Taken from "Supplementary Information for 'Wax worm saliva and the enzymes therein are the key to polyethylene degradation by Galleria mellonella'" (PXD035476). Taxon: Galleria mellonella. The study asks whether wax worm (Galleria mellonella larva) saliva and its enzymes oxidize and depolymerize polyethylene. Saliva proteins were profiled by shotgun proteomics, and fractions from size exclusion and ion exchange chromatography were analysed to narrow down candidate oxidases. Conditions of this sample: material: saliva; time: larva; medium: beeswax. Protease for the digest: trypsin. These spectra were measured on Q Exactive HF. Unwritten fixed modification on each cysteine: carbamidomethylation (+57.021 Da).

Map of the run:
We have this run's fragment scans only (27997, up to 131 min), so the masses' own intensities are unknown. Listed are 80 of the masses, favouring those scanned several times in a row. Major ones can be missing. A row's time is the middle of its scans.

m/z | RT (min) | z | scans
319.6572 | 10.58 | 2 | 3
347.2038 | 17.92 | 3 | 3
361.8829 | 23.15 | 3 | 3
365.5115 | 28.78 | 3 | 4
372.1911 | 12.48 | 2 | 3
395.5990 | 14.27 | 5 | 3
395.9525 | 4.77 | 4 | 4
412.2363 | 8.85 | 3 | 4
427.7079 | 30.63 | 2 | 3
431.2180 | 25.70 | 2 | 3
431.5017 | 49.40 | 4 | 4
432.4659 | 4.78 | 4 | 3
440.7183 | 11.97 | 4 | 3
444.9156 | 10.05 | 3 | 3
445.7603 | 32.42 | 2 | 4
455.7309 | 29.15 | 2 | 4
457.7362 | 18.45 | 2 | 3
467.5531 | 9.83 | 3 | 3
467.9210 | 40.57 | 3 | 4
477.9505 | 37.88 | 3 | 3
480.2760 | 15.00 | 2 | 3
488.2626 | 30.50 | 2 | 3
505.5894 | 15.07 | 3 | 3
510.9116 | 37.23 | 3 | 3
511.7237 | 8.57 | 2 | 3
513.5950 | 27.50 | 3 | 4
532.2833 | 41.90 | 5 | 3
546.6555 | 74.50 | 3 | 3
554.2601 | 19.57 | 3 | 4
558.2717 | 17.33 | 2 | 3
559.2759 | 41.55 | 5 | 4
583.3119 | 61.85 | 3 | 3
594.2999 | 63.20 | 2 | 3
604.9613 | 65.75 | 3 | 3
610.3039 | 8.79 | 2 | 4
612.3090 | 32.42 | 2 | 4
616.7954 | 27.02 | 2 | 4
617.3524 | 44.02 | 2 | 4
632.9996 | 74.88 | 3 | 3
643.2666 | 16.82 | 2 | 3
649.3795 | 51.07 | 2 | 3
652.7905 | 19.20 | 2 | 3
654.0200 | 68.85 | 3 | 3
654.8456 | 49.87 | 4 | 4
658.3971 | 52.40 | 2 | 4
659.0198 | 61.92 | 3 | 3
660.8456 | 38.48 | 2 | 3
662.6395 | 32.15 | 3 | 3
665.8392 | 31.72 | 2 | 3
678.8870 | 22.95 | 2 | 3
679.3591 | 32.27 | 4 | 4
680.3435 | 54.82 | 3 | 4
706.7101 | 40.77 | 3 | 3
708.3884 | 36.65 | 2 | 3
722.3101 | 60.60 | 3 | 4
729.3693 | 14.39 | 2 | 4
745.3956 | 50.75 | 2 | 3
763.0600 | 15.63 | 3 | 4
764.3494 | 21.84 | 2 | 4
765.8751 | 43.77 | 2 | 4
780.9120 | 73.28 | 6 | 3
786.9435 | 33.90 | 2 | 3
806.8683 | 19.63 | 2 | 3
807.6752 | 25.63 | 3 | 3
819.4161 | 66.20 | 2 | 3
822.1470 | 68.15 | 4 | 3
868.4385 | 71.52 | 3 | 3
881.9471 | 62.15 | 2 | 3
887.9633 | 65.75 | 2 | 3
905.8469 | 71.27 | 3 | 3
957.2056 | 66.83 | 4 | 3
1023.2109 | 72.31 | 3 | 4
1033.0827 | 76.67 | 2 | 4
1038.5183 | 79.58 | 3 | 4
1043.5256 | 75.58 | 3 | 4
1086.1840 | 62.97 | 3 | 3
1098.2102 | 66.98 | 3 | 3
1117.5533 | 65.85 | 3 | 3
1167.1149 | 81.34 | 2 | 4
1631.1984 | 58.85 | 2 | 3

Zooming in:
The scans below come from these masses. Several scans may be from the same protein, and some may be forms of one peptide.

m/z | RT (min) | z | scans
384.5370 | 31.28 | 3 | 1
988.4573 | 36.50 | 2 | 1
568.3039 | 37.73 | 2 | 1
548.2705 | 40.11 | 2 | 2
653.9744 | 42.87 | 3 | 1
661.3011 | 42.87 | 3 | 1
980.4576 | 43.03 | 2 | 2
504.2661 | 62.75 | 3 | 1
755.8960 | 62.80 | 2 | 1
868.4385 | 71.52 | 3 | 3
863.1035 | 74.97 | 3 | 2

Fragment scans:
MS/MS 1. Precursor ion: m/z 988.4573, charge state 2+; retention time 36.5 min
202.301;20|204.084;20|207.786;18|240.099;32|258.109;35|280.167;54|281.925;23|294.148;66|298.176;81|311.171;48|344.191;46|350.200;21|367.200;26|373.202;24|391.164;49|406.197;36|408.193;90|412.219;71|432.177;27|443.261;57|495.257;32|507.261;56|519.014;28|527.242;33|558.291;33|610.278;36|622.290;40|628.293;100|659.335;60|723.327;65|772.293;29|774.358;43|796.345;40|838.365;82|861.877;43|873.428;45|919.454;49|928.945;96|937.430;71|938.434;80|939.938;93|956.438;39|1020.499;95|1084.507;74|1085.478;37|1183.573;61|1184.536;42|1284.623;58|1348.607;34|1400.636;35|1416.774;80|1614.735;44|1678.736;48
Candidate: TPVNTDTYFVDTDVNM[Oxidation]K
Probability correct: 0.99
Annotation: {"280.167": "b3-H2O", "294.148": "y2", "298.176": "b3", "311.171": "internal PVN", "344.191": "y3-CH4SO", "391.164": "y3-NH3", "408.193": "y3", "412.219": "b4", "443.261": "y4-CH4SO", "495.257": "b5-H2O", "507.261": "y4", "558.291": "y5-CH4SO", "610.278": "b6-H2O", "622.290": "y5", "628.293": "b6", "659.335": "y6-CH4SO", "723.327": "y6", "838.365": "y7", "873.428": "y8-CH4SO", "937.430": "y8", "938.434": "y8 isotope", "1020.499": "y9-CH4SO", "1084.507": "y9", "1348.607": "y11", "1614.735": "y14-CH4SO", "1678.736": "y14"}

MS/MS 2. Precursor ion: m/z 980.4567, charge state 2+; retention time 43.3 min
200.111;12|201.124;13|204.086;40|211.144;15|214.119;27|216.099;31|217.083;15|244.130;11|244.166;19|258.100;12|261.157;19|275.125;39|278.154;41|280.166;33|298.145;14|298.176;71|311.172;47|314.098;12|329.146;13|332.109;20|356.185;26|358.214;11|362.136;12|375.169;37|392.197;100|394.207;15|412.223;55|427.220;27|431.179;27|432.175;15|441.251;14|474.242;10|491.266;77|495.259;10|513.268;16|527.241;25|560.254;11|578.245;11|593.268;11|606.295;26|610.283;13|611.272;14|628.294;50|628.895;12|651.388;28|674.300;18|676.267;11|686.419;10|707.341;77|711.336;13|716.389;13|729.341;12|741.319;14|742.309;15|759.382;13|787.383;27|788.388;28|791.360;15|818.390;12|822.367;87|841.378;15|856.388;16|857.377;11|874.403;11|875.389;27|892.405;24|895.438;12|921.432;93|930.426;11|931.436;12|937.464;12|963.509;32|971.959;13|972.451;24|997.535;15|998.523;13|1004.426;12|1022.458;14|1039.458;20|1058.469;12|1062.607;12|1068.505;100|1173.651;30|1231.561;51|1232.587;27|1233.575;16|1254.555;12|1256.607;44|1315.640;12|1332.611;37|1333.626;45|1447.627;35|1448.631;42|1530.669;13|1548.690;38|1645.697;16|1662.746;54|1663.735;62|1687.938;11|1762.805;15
Against scan 1, the neutral mass is about 16.00 Da lighter. Shared peaks include that scan's b3, b4 and b6. Shifted by that mass: that scan's y2 to 278.154, y3 to 392.197, y4 to 491.266, y5 to 606.295, y6 to 707.341.
Candidate: TPVNTDTYFVDTDVNMK
Probability correct: 0.99
Annotation: {"214.119": "internal VN", "216.099": "internal NT", "217.083": "internal TD", "278.154": "y2", "280.166": "b3-H2O", "298.176": "b3", "311.172": "internal PVN", "314.098": "internal DTD-H2O", "329.146": "internal DVN", "332.109": "internal DTD", "375.169": "y3-NH3", "392.197": "y3", "394.207": "b4-H2O", "412.223": "b4", "431.179": "internal VDTD", "432.175": "internal NTDT", "474.242": "y4-NH3", "491.266": "y4", "495.259": "b5-H2O", "513.268": "b5", "606.295": "y5", "610.283": "b6-H2O", "611.272": "b6-NH3", "628.294": "b6", "707.341": "y6", "711.336": "b7-H2O", "729.341": "b7", "822.367": "y7", "874.403": "b8-H2O", "875.389": "b8-NH3", "892.405": "b8", "921.432": "y8", "1022.458": "b9-NH3", "1039.458": "b9", "1068.505": "y9", "1231.561": "y10", "1332.611": "y11", "1333.626": "y11 isotope", "1447.627": "y12", "1448.631": "y12 isotope", "1530.669": "y13-H2O", "1548.690": "y13", "1645.697": "y14-NH3", "1662.746": "y14"}

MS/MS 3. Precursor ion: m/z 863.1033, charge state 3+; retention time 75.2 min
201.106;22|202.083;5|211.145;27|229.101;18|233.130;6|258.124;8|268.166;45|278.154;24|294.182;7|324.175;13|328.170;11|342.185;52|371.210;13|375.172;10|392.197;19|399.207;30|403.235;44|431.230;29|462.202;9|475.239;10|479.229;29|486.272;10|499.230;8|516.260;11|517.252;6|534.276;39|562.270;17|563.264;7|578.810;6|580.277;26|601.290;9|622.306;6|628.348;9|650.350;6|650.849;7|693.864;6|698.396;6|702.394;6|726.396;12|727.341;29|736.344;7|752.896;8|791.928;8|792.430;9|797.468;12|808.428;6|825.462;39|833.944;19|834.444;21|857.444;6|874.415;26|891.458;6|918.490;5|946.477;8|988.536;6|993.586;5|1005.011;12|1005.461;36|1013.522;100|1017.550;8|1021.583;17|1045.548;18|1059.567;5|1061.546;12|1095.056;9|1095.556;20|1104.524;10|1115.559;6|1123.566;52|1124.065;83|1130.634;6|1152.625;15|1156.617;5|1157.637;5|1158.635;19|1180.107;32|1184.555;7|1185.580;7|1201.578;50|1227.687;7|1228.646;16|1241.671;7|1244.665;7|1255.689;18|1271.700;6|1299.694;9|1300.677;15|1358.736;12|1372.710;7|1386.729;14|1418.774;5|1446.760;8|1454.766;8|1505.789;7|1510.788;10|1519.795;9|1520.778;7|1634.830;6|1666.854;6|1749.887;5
Candidate: MPLGYPFDRPIVPVMFFTSNMK
Probability correct: 0.99
Annotation: {"201.106": "a2", "202.083": "internal SN", "211.145": "internal PL", "229.101": "b2", "268.166": "internal PLG", "278.154": "y2", "324.175": "b3-H2O", "328.170": "internal PVM", "342.185": "b3", "371.210": "a4", "375.172": "y3-NH3", "392.197": "y3", "399.207": "b4", "431.230": "internal PLGY", "462.202": "y4-NH3", "475.239": "internal PVMF", "479.229": "y4", "516.260": "internal PFDR", "534.276": "a5", "562.270": "b5", "580.277": "y5", "601.290": "y10^2+", "622.306": "internal PVMFF", "693.864": "b12^2+", "726.396": "internal PFDRPI", "727.341": "y6", "791.928": "b14^2+", "792.430": "b14^2+ isotope", "833.944": "y14^2+", "834.444": "y14^2+ isotope", "857.444": "b15^2+", "874.415": "y7", "891.458": "y15^2+", "1005.011": "y17-NH3^2+", "1005.461": "y8", "1013.522": "y17^2+", "1095.056": "y18^2+", "1095.556": "y18^2+ isotope", "1104.524": "y9", "1123.566": "y19^2+", "1124.065": "y19^2+ isotope", "1180.107": "y20^2+", "1184.555": "y10-NH3", "1201.578": "y10", "1358.736": "a12", "1386.729": "b12", "1510.788": "y13"}

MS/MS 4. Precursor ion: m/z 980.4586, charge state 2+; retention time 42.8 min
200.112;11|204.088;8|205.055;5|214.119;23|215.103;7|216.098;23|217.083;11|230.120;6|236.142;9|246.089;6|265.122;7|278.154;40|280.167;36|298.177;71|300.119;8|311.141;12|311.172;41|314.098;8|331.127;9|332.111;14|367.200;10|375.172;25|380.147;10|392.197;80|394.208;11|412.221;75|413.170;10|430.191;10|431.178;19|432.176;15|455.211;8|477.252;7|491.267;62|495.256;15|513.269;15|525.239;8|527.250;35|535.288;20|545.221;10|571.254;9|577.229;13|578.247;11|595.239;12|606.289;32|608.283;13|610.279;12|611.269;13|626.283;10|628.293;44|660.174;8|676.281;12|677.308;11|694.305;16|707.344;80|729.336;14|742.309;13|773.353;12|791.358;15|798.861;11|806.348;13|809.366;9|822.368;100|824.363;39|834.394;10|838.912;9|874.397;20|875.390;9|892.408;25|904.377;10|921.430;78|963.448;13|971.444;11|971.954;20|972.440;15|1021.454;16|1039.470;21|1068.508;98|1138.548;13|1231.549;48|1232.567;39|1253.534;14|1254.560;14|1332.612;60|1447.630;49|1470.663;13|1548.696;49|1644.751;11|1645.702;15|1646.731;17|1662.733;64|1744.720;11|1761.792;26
The same precursor as scan 2. The peaks in common include that scan's y7, y8, y9, y10, y11, y12, y13 and y14.
Candidate: TPVNTDTYFVDTDVNMK
Probability correct: 0.98
Annotation: {"214.119": "internal VN", "215.103": "internal VD", "216.098": "internal NT", "217.083": "internal TD", "246.089": "internal NM", "278.154": "y2", "280.167": "b3-H2O", "298.177": "b3", "311.141": "internal YF", "311.172": "internal PVN", "314.098": "internal DTD-H2O", "331.127": "internal NTD", "332.111": "internal DTD", "375.172": "y3-NH3", "380.147": "internal DTY", "392.197": "y3", "394.208": "b4-H2O", "412.221": "b4", "430.191": "internal VNTD", "431.178": "internal VDTD", "432.176": "internal NTDT", "491.267": "y4", "495.256": "b5-H2O", "513.269": "b5", "525.239": "internal YFVD", "527.250": "internal PVNTD", "606.289": "y5", "610.279": "b6-H2O", "611.269": "b6-NH3", "628.293": "b6", "707.344": "y6", "729.336": "b7", "822.368": "y7", "874.397": "b8-H2O", "875.390": "b8-NH3", "892.408": "b8", "921.430": "y8", "971.444": "precursor-H2O^2+", "971.954": "precursor-NH3^2+", "1021.454": "b9-H2O", "1039.470": "b9", "1068.508": "y9", "1138.548": "b10", "1231.549": "y10", "1332.612": "y11", "1447.630": "y12", "1548.696": "y13", "1644.751": "y14-H2O", "1645.702": "y14-NH3", "1662.733": "y14", "1761.792": "y15"}

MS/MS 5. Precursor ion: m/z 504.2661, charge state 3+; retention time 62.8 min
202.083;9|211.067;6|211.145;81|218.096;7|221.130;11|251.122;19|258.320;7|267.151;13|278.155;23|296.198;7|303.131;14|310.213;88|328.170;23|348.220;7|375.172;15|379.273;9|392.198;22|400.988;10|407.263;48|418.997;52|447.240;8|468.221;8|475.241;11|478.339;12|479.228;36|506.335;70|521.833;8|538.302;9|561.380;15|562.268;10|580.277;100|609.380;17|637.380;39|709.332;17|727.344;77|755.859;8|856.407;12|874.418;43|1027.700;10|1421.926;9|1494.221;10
Compared with scan 3, the neutral mass is about 1076.51 Da lighter. The peaks in common include that scan's y2, y3, y4, y5, y6 and y7. Moved by the same mass: that scan's b12 to 310.213 (b3 here).
Candidate: PIVPVMFFTSNMK
Probability correct: 0.99
Annotation: {"202.083": "internal SN", "211.145": "b2", "278.155": "y2", "296.198": "internal VPV", "303.131": "internal TSN", "310.213": "b3", "328.170": "internal PVM", "375.172": "y3-NH3", "379.273": "a4", "392.198": "y3", "407.263": "b4", "475.241": "internal PVMF", "478.339": "a5", "479.228": "y4", "506.335": "b5", "562.268": "y5-H2O", "580.277": "y5", "609.380": "a6", "637.380": "b6", "709.332": "y6-H2O", "727.344": "y6", "856.407": "y7-H2O", "874.418": "y7"}

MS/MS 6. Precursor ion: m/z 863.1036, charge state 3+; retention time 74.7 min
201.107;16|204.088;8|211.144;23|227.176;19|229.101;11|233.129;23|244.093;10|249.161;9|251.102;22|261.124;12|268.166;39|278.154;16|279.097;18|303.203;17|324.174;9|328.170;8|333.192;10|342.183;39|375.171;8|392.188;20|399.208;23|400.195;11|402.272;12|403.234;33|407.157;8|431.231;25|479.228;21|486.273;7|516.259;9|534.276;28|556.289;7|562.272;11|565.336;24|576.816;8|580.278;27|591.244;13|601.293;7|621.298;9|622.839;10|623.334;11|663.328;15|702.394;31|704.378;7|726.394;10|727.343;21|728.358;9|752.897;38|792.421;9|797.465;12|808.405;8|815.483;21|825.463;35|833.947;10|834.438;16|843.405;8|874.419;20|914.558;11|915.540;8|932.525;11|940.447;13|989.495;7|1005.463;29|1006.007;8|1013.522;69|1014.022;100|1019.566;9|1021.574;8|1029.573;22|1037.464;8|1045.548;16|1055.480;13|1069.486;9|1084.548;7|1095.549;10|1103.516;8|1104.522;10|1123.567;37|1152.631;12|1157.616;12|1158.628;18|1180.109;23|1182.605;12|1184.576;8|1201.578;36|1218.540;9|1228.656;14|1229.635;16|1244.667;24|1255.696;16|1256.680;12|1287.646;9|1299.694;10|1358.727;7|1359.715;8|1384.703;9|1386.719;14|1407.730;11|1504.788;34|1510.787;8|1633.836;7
Same precursor as scan 3. The peaks in common include that scan's y9, y10, y10^2+, y13, y14^2+, y17^2+, y19^2+ and y20^2+.
Candidate: MPLGYPFDRPIVPVMFFTSNMK
Probability correct: 0.99
Annotation: {"201.107": "a2", "229.101": "b2", "261.124": "y2-NH3", "268.166": "internal PLG", "278.154": "y2", "324.174": "b3-H2O", "328.170": "internal PVM", "342.183": "b3", "375.171": "y3-NH3", "399.208": "b4", "431.231": "internal PLGY", "479.228": "y4", "516.259": "internal PFDR", "534.276": "a5", "562.272": "b5", "580.278": "y5", "601.293": "y10^2+", "726.394": "internal PFDRPI", "727.343": "y6", "833.947": "y14^2+", "874.419": "y7", "1005.463": "y8", "1013.522": "y17^2+", "1014.022": "y17^2+ isotope", "1104.522": "y9", "1123.567": "y19^2+", "1180.109": "y20^2+", "1201.578": "y10", "1287.646": "b11", "1358.727": "a12", "1386.719": "b12", "1510.787": "y13"}

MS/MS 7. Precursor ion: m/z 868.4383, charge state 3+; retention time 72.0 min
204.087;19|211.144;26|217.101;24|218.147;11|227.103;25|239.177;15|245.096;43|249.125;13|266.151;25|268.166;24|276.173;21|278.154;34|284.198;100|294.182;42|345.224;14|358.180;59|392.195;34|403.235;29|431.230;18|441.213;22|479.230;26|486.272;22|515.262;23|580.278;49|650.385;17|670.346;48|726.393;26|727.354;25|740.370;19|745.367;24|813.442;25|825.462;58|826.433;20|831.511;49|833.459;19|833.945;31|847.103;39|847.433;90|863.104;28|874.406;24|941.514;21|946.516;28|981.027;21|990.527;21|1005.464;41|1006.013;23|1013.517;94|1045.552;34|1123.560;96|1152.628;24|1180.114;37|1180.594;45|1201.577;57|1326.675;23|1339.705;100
Against scan 6, this peptide measures about 16.00 Da heavier. Shared peaks include scan 6's y6, y7, y8, y10, y14^2+, y17^2+, y19^2+ and y20^2+. Moved by the same mass: scan 6's b3 to 358.180.
Candidate: M[Oxidation]PLGYPFDRPIVPVMFFTSNMK
Probability correct: 0.99
Annotation: {"217.101": "a2", "245.096": "b2", "268.166": "internal PLG", "278.154": "y2", "294.182": "b3-CH4SO", "358.180": "b3", "392.195": "y3", "431.230": "internal PLGY", "479.230": "y4", "580.278": "y5", "726.393": "internal PFDRPI", "727.354": "y6", "833.945": "y14^2+", "847.103": "precursor-CH4SO^3+", "847.433": "precursor-CH4SO^3+ isotope", "874.406": "y7", "1005.464": "y8", "1013.517": "y17^2+", "1123.560": "y19^2+", "1180.114": "y20^2+", "1201.577": "y10"}

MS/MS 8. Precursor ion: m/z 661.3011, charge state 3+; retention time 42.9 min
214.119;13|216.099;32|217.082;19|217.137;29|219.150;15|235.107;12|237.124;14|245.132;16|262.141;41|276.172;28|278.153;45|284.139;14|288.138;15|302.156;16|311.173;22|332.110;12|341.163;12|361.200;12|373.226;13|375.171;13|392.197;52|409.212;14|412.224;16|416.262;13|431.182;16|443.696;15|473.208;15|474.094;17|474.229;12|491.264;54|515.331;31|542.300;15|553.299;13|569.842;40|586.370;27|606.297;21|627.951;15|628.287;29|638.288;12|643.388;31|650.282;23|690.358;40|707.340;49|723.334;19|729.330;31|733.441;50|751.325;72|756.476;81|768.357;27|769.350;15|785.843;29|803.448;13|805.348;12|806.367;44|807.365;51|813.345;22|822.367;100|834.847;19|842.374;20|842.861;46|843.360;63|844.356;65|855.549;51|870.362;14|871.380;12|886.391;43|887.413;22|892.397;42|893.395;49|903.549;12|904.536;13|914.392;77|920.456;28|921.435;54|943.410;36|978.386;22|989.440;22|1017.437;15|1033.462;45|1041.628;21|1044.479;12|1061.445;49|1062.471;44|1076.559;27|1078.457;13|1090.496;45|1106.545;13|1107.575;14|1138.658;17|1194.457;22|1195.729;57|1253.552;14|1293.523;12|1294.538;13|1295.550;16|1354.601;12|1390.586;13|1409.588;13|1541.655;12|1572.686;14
Against scan 4, the neutral mass is about 21.98 Da heavier. The peaks in common include scan 4's b6, b7, b8, y2, y3, y4, y5 and y6. Shifted by that mass: that scan's y7 to 844.356, y8 to 943.410, y9 to 1090.496, y10 to 1253.552, y11 to 1354.601.
Candidate: TPVNTDTYFVDTDVNMK with a sodium ion in place of a proton (+21.982 Da) (unlocalised)
Probability correct: 0.90
Annotation: {"278.153": "y2", "311.173": "internal PVN", "375.171": "y3-NH3", "392.197": "y3", "412.224": "b4", "474.229": "y4-NH3", "491.264": "y4", "606.297": "y5", "628.287": "b6", "707.340": "y6", "729.330": "b7", "785.843": "y13^2+", "842.861": "y14^2+", "843.360": "y14^2+ isotope", "844.356": "y7", "892.397": "b8", "943.410": "y8", "1090.496": "y9", "1253.552": "y10", "1354.601": "y11", "1572.686": "b14-H2O"}

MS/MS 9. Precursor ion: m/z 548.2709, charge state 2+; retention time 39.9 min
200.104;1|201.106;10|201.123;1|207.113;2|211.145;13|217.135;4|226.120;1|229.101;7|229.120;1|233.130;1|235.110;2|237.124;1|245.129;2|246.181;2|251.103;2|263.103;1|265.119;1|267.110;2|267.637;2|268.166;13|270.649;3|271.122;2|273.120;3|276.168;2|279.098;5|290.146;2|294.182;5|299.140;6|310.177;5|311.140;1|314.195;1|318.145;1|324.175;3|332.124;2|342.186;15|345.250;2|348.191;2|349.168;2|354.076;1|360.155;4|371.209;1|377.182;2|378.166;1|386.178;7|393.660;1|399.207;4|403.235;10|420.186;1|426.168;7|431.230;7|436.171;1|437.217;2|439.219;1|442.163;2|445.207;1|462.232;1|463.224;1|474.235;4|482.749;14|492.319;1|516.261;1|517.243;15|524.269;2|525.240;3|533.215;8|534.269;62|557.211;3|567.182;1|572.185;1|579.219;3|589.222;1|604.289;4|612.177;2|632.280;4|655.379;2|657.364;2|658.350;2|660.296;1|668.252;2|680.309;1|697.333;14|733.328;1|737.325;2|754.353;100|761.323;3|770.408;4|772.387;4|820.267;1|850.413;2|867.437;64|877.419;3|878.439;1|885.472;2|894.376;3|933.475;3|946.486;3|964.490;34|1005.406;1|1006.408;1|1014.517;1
Against scan 3, this peptide measures about 1491.76 Da lighter. Recurring here: that scan's b2, b3 and b4. Shifted by that mass, divided by the ion's charge: scan 3's y17^2+ to 267.637 (y4^2+ here), y18^2+ to 349.168 (y5^2+ here).
Candidate: MPLGYPFDR
Probability correct: 0.99
Annotation: {"201.106": "a2", "211.145": "internal PL", "217.135": "internal PF-CO", "229.101": "b2", "235.110": "internal FD-CO", "245.129": "internal PF", "263.103": "internal FD", "267.637": "y4^2+", "268.166": "internal PLG", "273.120": "y2-NH3", "290.146": "y2", "314.195": "a3", "318.145": "internal GYP", "324.175": "b3-H2O", "342.186": "b3", "349.168": "y5^2+", "360.155": "internal PFD", "371.209": "a4", "399.207": "b4", "420.186": "y3-NH3", "431.230": "internal PLGY", "437.217": "y3", "474.235": "y8-NH3^2+", "482.749": "y8^2+", "516.261": "y4-H2O", "517.243": "y4-NH3", "534.269": "y4", "680.309": "y5-NH3", "697.333": "y5", "737.325": "y6-NH3", "754.353": "y6", "850.413": "y7-NH3", "867.437": "y7", "946.486": "y8-H2O", "964.490": "y8"}

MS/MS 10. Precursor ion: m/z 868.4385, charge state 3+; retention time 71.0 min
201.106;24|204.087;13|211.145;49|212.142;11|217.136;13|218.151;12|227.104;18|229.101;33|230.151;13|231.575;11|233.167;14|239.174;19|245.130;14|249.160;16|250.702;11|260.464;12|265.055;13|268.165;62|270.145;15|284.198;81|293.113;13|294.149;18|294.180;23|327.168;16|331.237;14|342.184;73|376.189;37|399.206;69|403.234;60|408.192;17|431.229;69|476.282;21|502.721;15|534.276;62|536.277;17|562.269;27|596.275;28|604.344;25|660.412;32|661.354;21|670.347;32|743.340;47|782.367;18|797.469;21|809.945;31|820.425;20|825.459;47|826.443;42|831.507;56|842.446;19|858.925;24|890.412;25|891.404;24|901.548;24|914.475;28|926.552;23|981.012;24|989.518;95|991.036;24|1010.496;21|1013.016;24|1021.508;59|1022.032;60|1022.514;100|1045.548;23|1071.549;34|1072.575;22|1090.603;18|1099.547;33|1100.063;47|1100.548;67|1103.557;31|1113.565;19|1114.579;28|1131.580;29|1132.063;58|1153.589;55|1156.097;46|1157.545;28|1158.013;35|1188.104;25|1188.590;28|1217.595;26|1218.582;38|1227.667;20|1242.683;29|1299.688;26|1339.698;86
Compared with scan 6, this peptide measures about 16.00 Da heavier. Recurring here: scan 6's b2, b3, b4 and b5. Moved by the same mass, divided by the ion's charge: scan 6's y5 to 596.275, y6 to 743.340, y7 to 890.412, y17^2+ to 1021.508, y20^2+ to 1188.104.
Candidate: MPLGYPFDRPIVPVMFFTSNM[Oxidation]K
Probability correct: 0.90
Annotation: {"201.106": "a2", "229.101": "b2", "230.151": "y2-CH4SO", "294.149": "y2", "342.184": "b3", "399.206": "b4", "408.192": "y3", "502.721": "y8-NH3^2+", "534.276": "a5", "562.269": "b5", "596.275": "y5", "743.340": "y6", "890.412": "y7", "989.518": "y17-CH4SO^2+", "1013.016": "y17-NH3^2+", "1021.508": "y17^2+", "1156.097": "y20-CH4SO^2+", "1157.545": "b10-NH3", "1188.104": "y20^2+"}

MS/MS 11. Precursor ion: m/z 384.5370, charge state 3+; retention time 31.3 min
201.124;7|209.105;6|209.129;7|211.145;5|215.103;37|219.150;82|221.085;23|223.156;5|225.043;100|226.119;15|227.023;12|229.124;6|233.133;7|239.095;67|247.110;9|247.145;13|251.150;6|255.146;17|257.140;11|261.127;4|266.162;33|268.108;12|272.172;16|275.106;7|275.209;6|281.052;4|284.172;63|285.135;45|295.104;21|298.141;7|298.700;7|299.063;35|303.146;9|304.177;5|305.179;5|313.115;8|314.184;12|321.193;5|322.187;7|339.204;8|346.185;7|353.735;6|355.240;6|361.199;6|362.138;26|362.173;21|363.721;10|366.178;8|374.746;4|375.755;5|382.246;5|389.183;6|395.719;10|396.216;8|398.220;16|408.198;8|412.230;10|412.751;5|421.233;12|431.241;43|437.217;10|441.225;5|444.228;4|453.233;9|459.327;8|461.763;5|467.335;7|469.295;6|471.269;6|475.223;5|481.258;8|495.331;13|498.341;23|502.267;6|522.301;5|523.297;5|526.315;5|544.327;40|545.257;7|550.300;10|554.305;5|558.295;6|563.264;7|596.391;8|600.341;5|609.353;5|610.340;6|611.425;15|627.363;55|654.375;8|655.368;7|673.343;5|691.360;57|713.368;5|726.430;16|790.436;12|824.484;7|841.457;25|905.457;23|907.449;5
Candidate: FVDVM[Oxidation]IFHK
Probability correct: 0.99
Annotation: {"219.150": "a2", "247.145": "b2", "266.162": "y2-H2O", "284.172": "y2", "314.184": "y5-CH4SO^2+", "346.185": "y5^2+", "362.138": "internal DVM[Oxidation]", "362.173": "b3", "363.721": "y6-CH4SO^2+", "395.719": "y6^2+", "398.220": "internal IFH", "408.198": "internal M[Oxidation]IF", "421.233": "y7-CH4SO^2+", "431.241": "y3", "444.228": "y7-H2O^2+", "453.233": "y7^2+", "475.223": "internal DVM[Oxidation]I", "526.315": "y4-H2O", "544.327": "y4", "545.257": "internal M[Oxidation]IFH", "627.363": "y5-CH4SO", "691.360": "y5", "726.430": "y6-CH4SO", "790.436": "y6", "841.457": "y7-CH4SO", "905.457": "y7"}

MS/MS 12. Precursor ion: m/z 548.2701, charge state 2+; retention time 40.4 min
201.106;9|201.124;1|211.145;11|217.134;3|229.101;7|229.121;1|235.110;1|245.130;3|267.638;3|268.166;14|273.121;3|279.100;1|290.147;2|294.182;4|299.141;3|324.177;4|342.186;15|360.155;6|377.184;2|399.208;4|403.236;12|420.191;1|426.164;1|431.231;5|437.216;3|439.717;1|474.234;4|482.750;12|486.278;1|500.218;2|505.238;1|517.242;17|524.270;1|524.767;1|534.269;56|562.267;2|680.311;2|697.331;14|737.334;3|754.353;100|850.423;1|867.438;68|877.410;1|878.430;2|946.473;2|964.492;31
The same precursor as scan 9. Shared peaks include scan 9's y3, y4, y4^2+, y5, y6, y7, y8 and y8^2+.
Candidate: MPLGYPFDR
Probability correct: 0.99
Annotation: {"201.106": "a2", "211.145": "internal PL", "217.134": "internal PF-CO", "229.101": "b2", "245.130": "internal PF", "267.638": "y4^2+", "268.166": "internal PLG", "273.121": "y2-NH3", "290.147": "y2", "324.177": "b3-H2O", "342.186": "b3", "360.155": "internal PFD", "399.208": "b4", "420.191": "y3-NH3", "431.231": "internal PLGY", "437.216": "y3", "474.234": "y8-NH3^2+", "482.750": "y8^2+", "517.242": "y4-NH3", "534.269": "y4", "562.267": "b5", "680.311": "y5-NH3", "697.331": "y5", "737.334": "y6-NH3", "754.353": "y6", "867.438": "y7", "946.473": "y8-H2O", "964.492": "y8"}

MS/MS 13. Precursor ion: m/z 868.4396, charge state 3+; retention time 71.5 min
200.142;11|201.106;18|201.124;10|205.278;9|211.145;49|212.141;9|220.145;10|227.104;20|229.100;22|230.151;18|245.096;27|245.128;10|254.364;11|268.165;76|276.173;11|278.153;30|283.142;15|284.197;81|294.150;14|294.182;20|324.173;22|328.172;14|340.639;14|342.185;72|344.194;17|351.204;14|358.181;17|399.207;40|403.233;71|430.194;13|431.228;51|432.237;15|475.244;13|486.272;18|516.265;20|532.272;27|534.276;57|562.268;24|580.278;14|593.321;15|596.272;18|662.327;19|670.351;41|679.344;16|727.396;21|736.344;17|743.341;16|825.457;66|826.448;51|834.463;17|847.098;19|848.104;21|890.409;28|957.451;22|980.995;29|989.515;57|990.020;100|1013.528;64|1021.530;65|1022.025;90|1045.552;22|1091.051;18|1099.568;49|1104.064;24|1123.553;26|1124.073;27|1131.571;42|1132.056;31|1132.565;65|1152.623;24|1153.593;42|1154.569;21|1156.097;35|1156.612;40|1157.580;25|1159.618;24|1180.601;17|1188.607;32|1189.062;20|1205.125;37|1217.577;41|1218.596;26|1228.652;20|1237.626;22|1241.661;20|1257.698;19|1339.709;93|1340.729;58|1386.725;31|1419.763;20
The same precursor as scan 10. The peaks in common include that scan's b3, b4, b5, y2, y5, y6, y7 and y17^2+.
Candidate: MPLGYPFDRPIVPVMFFTSNM[Oxidation]K
Probability correct: 0.90
Annotation: {"201.106": "a2", "229.100": "b2", "230.151": "y2-CH4SO", "294.150": "y2", "324.173": "b3-H2O", "342.185": "b3", "344.194": "y3-CH4SO", "399.207": "b4", "431.228": "y4-CH4SO", "532.272": "y5-CH4SO", "534.276": "a5", "562.268": "b5", "596.272": "y5", "679.344": "y6-CH4SO", "743.341": "y6", "847.098": "precursor-CH4SO^3+", "890.409": "y7", "957.451": "y8-CH4SO", "989.515": "y17-CH4SO^2+", "990.020": "y17-CH4SO^2+ isotope", "1021.530": "y17^2+", "1022.025": "y17^2+ isotope", "1099.568": "y19-CH4SO^2+", "1131.571": "y19^2+", "1217.577": "y10", "1386.725": "b12"}

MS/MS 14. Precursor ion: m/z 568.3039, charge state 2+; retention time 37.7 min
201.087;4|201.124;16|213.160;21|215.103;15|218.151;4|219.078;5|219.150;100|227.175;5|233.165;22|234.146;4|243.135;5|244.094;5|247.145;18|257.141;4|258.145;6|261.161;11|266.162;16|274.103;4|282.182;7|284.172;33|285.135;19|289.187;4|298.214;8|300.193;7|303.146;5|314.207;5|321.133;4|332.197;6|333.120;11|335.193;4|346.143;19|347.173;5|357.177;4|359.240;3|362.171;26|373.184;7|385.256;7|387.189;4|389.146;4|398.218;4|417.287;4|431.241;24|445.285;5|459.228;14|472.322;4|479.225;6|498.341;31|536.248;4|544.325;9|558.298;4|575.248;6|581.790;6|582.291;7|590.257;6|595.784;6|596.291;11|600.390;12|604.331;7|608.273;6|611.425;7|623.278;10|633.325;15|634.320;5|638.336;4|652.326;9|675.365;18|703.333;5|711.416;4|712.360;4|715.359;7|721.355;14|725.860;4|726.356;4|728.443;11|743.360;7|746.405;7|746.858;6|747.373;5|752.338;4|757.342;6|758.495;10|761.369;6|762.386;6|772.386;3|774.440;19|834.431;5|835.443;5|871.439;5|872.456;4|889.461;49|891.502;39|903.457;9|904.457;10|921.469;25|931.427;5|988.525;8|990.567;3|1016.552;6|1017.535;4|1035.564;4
Against scan 11, this peptide measures about 16.00 Da lighter. The peaks in common include scan 11's b2, b3, y2, y3 and y4. Moved by the same mass: that scan's y5 to 675.365, y6 to 774.440, y7 to 889.461.
Candidate: FVDVMIFHK
Probability correct: 0.99
Annotation: {"219.150": "a2", "247.145": "b2", "266.162": "y2-H2O", "284.172": "y2", "346.143": "internal DVM", "362.171": "b3", "398.218": "internal IFH", "431.241": "y3", "459.228": "internal DVMI", "544.325": "y4", "675.365": "y5", "774.440": "y6", "889.461": "y7", "988.525": "y8"}

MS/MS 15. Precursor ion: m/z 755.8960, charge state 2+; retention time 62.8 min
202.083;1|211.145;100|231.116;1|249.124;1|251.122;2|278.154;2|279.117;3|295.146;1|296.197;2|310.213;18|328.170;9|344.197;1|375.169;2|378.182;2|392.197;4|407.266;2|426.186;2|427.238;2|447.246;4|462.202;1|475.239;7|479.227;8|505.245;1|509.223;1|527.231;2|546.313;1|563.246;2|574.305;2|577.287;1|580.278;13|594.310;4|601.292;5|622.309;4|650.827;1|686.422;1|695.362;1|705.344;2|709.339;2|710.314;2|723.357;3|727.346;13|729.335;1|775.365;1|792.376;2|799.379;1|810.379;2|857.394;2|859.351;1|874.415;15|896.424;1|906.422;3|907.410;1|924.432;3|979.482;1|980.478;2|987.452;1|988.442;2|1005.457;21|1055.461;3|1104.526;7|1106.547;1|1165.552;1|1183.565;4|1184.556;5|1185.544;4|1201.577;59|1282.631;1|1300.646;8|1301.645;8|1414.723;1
The same neutral mass as scan 5, in a different charge state and at about the same time. Recurring here: scan 5's b3, b4, y2, y3, y4, y5, y6 and y7.
Candidate: PIVPVMFFTSNMK
Probability correct: 0.99
Annotation: {"202.083": "internal SN", "211.145": "b2", "231.116": "internal VM", "249.124": "internal FT", "251.122": "internal MF-CO", "278.154": "y2", "279.117": "internal MF", "295.146": "internal FF", "296.197": "internal VPV", "310.213": "b3", "328.170": "internal PVM", "375.169": "y3-NH3", "378.182": "internal VMF", "392.197": "y3", "407.266": "b4", "426.186": "internal MFF", "427.238": "internal VPVM", "462.202": "y4-NH3", "475.239": "internal PVMF", "479.227": "y4", "527.231": "internal MFFT", "563.246": "y5-NH3", "580.278": "y5", "601.292": "y10^2+", "622.309": "internal PVMFF", "650.827": "y11^2+", "709.339": "y6-H2O", "710.314": "y6-NH3", "723.357": "internal PVMFFT", "727.346": "y6", "857.394": "y7-NH3", "874.415": "y7", "987.452": "y8-H2O", "1005.457": "y8", "1104.526": "y9", "1183.565": "y10-H2O", "1184.556": "y10-NH3", "1201.577": "y10", "1282.631": "y11-H2O", "1300.646": "y11", "1301.645": "y11 isotope"}

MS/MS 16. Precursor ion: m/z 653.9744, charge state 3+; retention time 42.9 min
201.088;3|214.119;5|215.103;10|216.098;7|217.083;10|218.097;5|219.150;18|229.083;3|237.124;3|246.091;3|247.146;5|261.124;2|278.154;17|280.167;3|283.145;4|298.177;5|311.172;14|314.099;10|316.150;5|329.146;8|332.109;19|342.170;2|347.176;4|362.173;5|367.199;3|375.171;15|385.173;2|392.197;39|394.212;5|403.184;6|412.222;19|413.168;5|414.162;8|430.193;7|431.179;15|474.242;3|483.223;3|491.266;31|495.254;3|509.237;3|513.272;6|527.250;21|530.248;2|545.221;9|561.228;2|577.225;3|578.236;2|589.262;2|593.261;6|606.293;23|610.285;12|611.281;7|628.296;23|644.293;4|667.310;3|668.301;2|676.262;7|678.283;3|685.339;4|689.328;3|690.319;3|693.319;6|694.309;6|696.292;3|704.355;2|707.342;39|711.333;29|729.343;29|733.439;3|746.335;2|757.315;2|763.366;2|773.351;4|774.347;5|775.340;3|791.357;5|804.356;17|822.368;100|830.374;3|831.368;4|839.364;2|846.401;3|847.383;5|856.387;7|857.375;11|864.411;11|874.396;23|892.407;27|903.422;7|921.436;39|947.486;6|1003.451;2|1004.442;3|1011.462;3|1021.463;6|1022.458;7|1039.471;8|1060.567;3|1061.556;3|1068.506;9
The same neutral mass as scan 4, at another charge and at about the same time. The peaks in common include that scan's y2, y3, y4, y5, y6, y7, y8 and y9.
Candidate: TPVNTDTYFVDTDVNMK
Probability correct: 0.99
Annotation: {"214.119": "internal VN", "215.103": "internal VD", "216.098": "internal NT", "217.083": "internal TD", "218.097": "internal NM-CO", "219.150": "internal FV-CO", "246.091": "internal NM", "247.146": "internal FV", "261.124": "y2-NH3", "278.154": "y2", "280.167": "b3-H2O", "298.177": "b3", "311.172": "internal PVN", "314.099": "internal DTD-H2O", "316.150": "internal VDT", "329.146": "internal DVN", "332.109": "internal DTD", "362.173": "internal FVD", "375.171": "y3-NH3", "392.197": "y3", "394.212": "b4-H2O", "412.222": "b4", "430.193": "internal VNTD", "431.179": "internal VDTD", "474.242": "y4-NH3", "491.266": "y4", "495.254": "b5-H2O", "513.272": "b5", "527.250": "internal PVNTD", "589.262": "y5-NH3", "606.293": "y5", "610.285": "b6-H2O", "628.296": "b6", "689.328": "y6-H2O", "690.319": "y6-NH3", "707.342": "y6", "711.333": "b7-H2O", "729.343": "b7", "804.356": "y7-H2O", "822.368": "y7", "864.411": "a8", "874.396": "b8-H2O", "892.407": "b8", "903.422": "y8-H2O", "921.436": "y8", "1021.463": "b9-H2O", "1022.458": "b9-NH3", "1039.471": "b9", "1068.506": "y9"}

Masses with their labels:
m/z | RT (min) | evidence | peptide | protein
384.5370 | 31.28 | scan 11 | FVDVM[Oxidation]IFHK | Basic juvenile hormone-suppressible protein 2-like (A0A6J1WMG8)
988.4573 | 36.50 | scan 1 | TPVNTDTYFVDTDVNM[Oxidation]K | Basic juvenile hormone-suppressible protein 2-like (A0A6J1WMG8)
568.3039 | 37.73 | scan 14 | FVDVMIFHK | Basic juvenile hormone-suppressible protein 2-like (A0A6J1WMG8)
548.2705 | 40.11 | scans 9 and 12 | MPLGYPFDR | Basic juvenile hormone-suppressible protein 2-like (A0A6J1WMG8)
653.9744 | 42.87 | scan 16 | TPVNTDTYFVDTDVNMK | Basic juvenile hormone-suppressible protein 2-like (A0A6J1WMG8)
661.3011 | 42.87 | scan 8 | TPVNTDTYFVDTDVNMK plus a sodium ion in place of a proton (+21.982 Da), site not determined | Basic juvenile hormone-suppressible protein 2-like (A0A6J1WMG8)
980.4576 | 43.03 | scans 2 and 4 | TPVNTDTYFVDTDVNMK | Basic juvenile hormone-suppressible protein 2-like (A0A6J1WMG8)
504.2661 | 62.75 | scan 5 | PIVPVMFFTSNMK | Basic juvenile hormone-suppressible protein 2-like (A0A6J1WMG8)
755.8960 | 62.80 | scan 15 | PIVPVMFFTSNMK | Basic juvenile hormone-suppressible protein 2-like (A0A6J1WMG8)
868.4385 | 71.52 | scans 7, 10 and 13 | M[Oxidation]PLGYPFDRPIVPVMFFTSNMK | Basic juvenile hormone-suppressible protein 2-like (A0A6J1WMG8)
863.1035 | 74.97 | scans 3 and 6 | MPLGYPFDRPIVPVMFFTSNMK | Basic juvenile hormone-suppressible protein 2-like (A0A6J1WMG8)

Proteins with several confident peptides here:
- Scans 1, 2, 3, 4, 5, 6, 7, 8, 9, 10, 11, 12, 13, 14, 15 and 16: 5 peptides of Basic juvenile hormone-suppressible protein 2-like (LOC113516016, A0A6J1WMG8). These scans cover residues 673-703 and 726-742 of its 754 residues.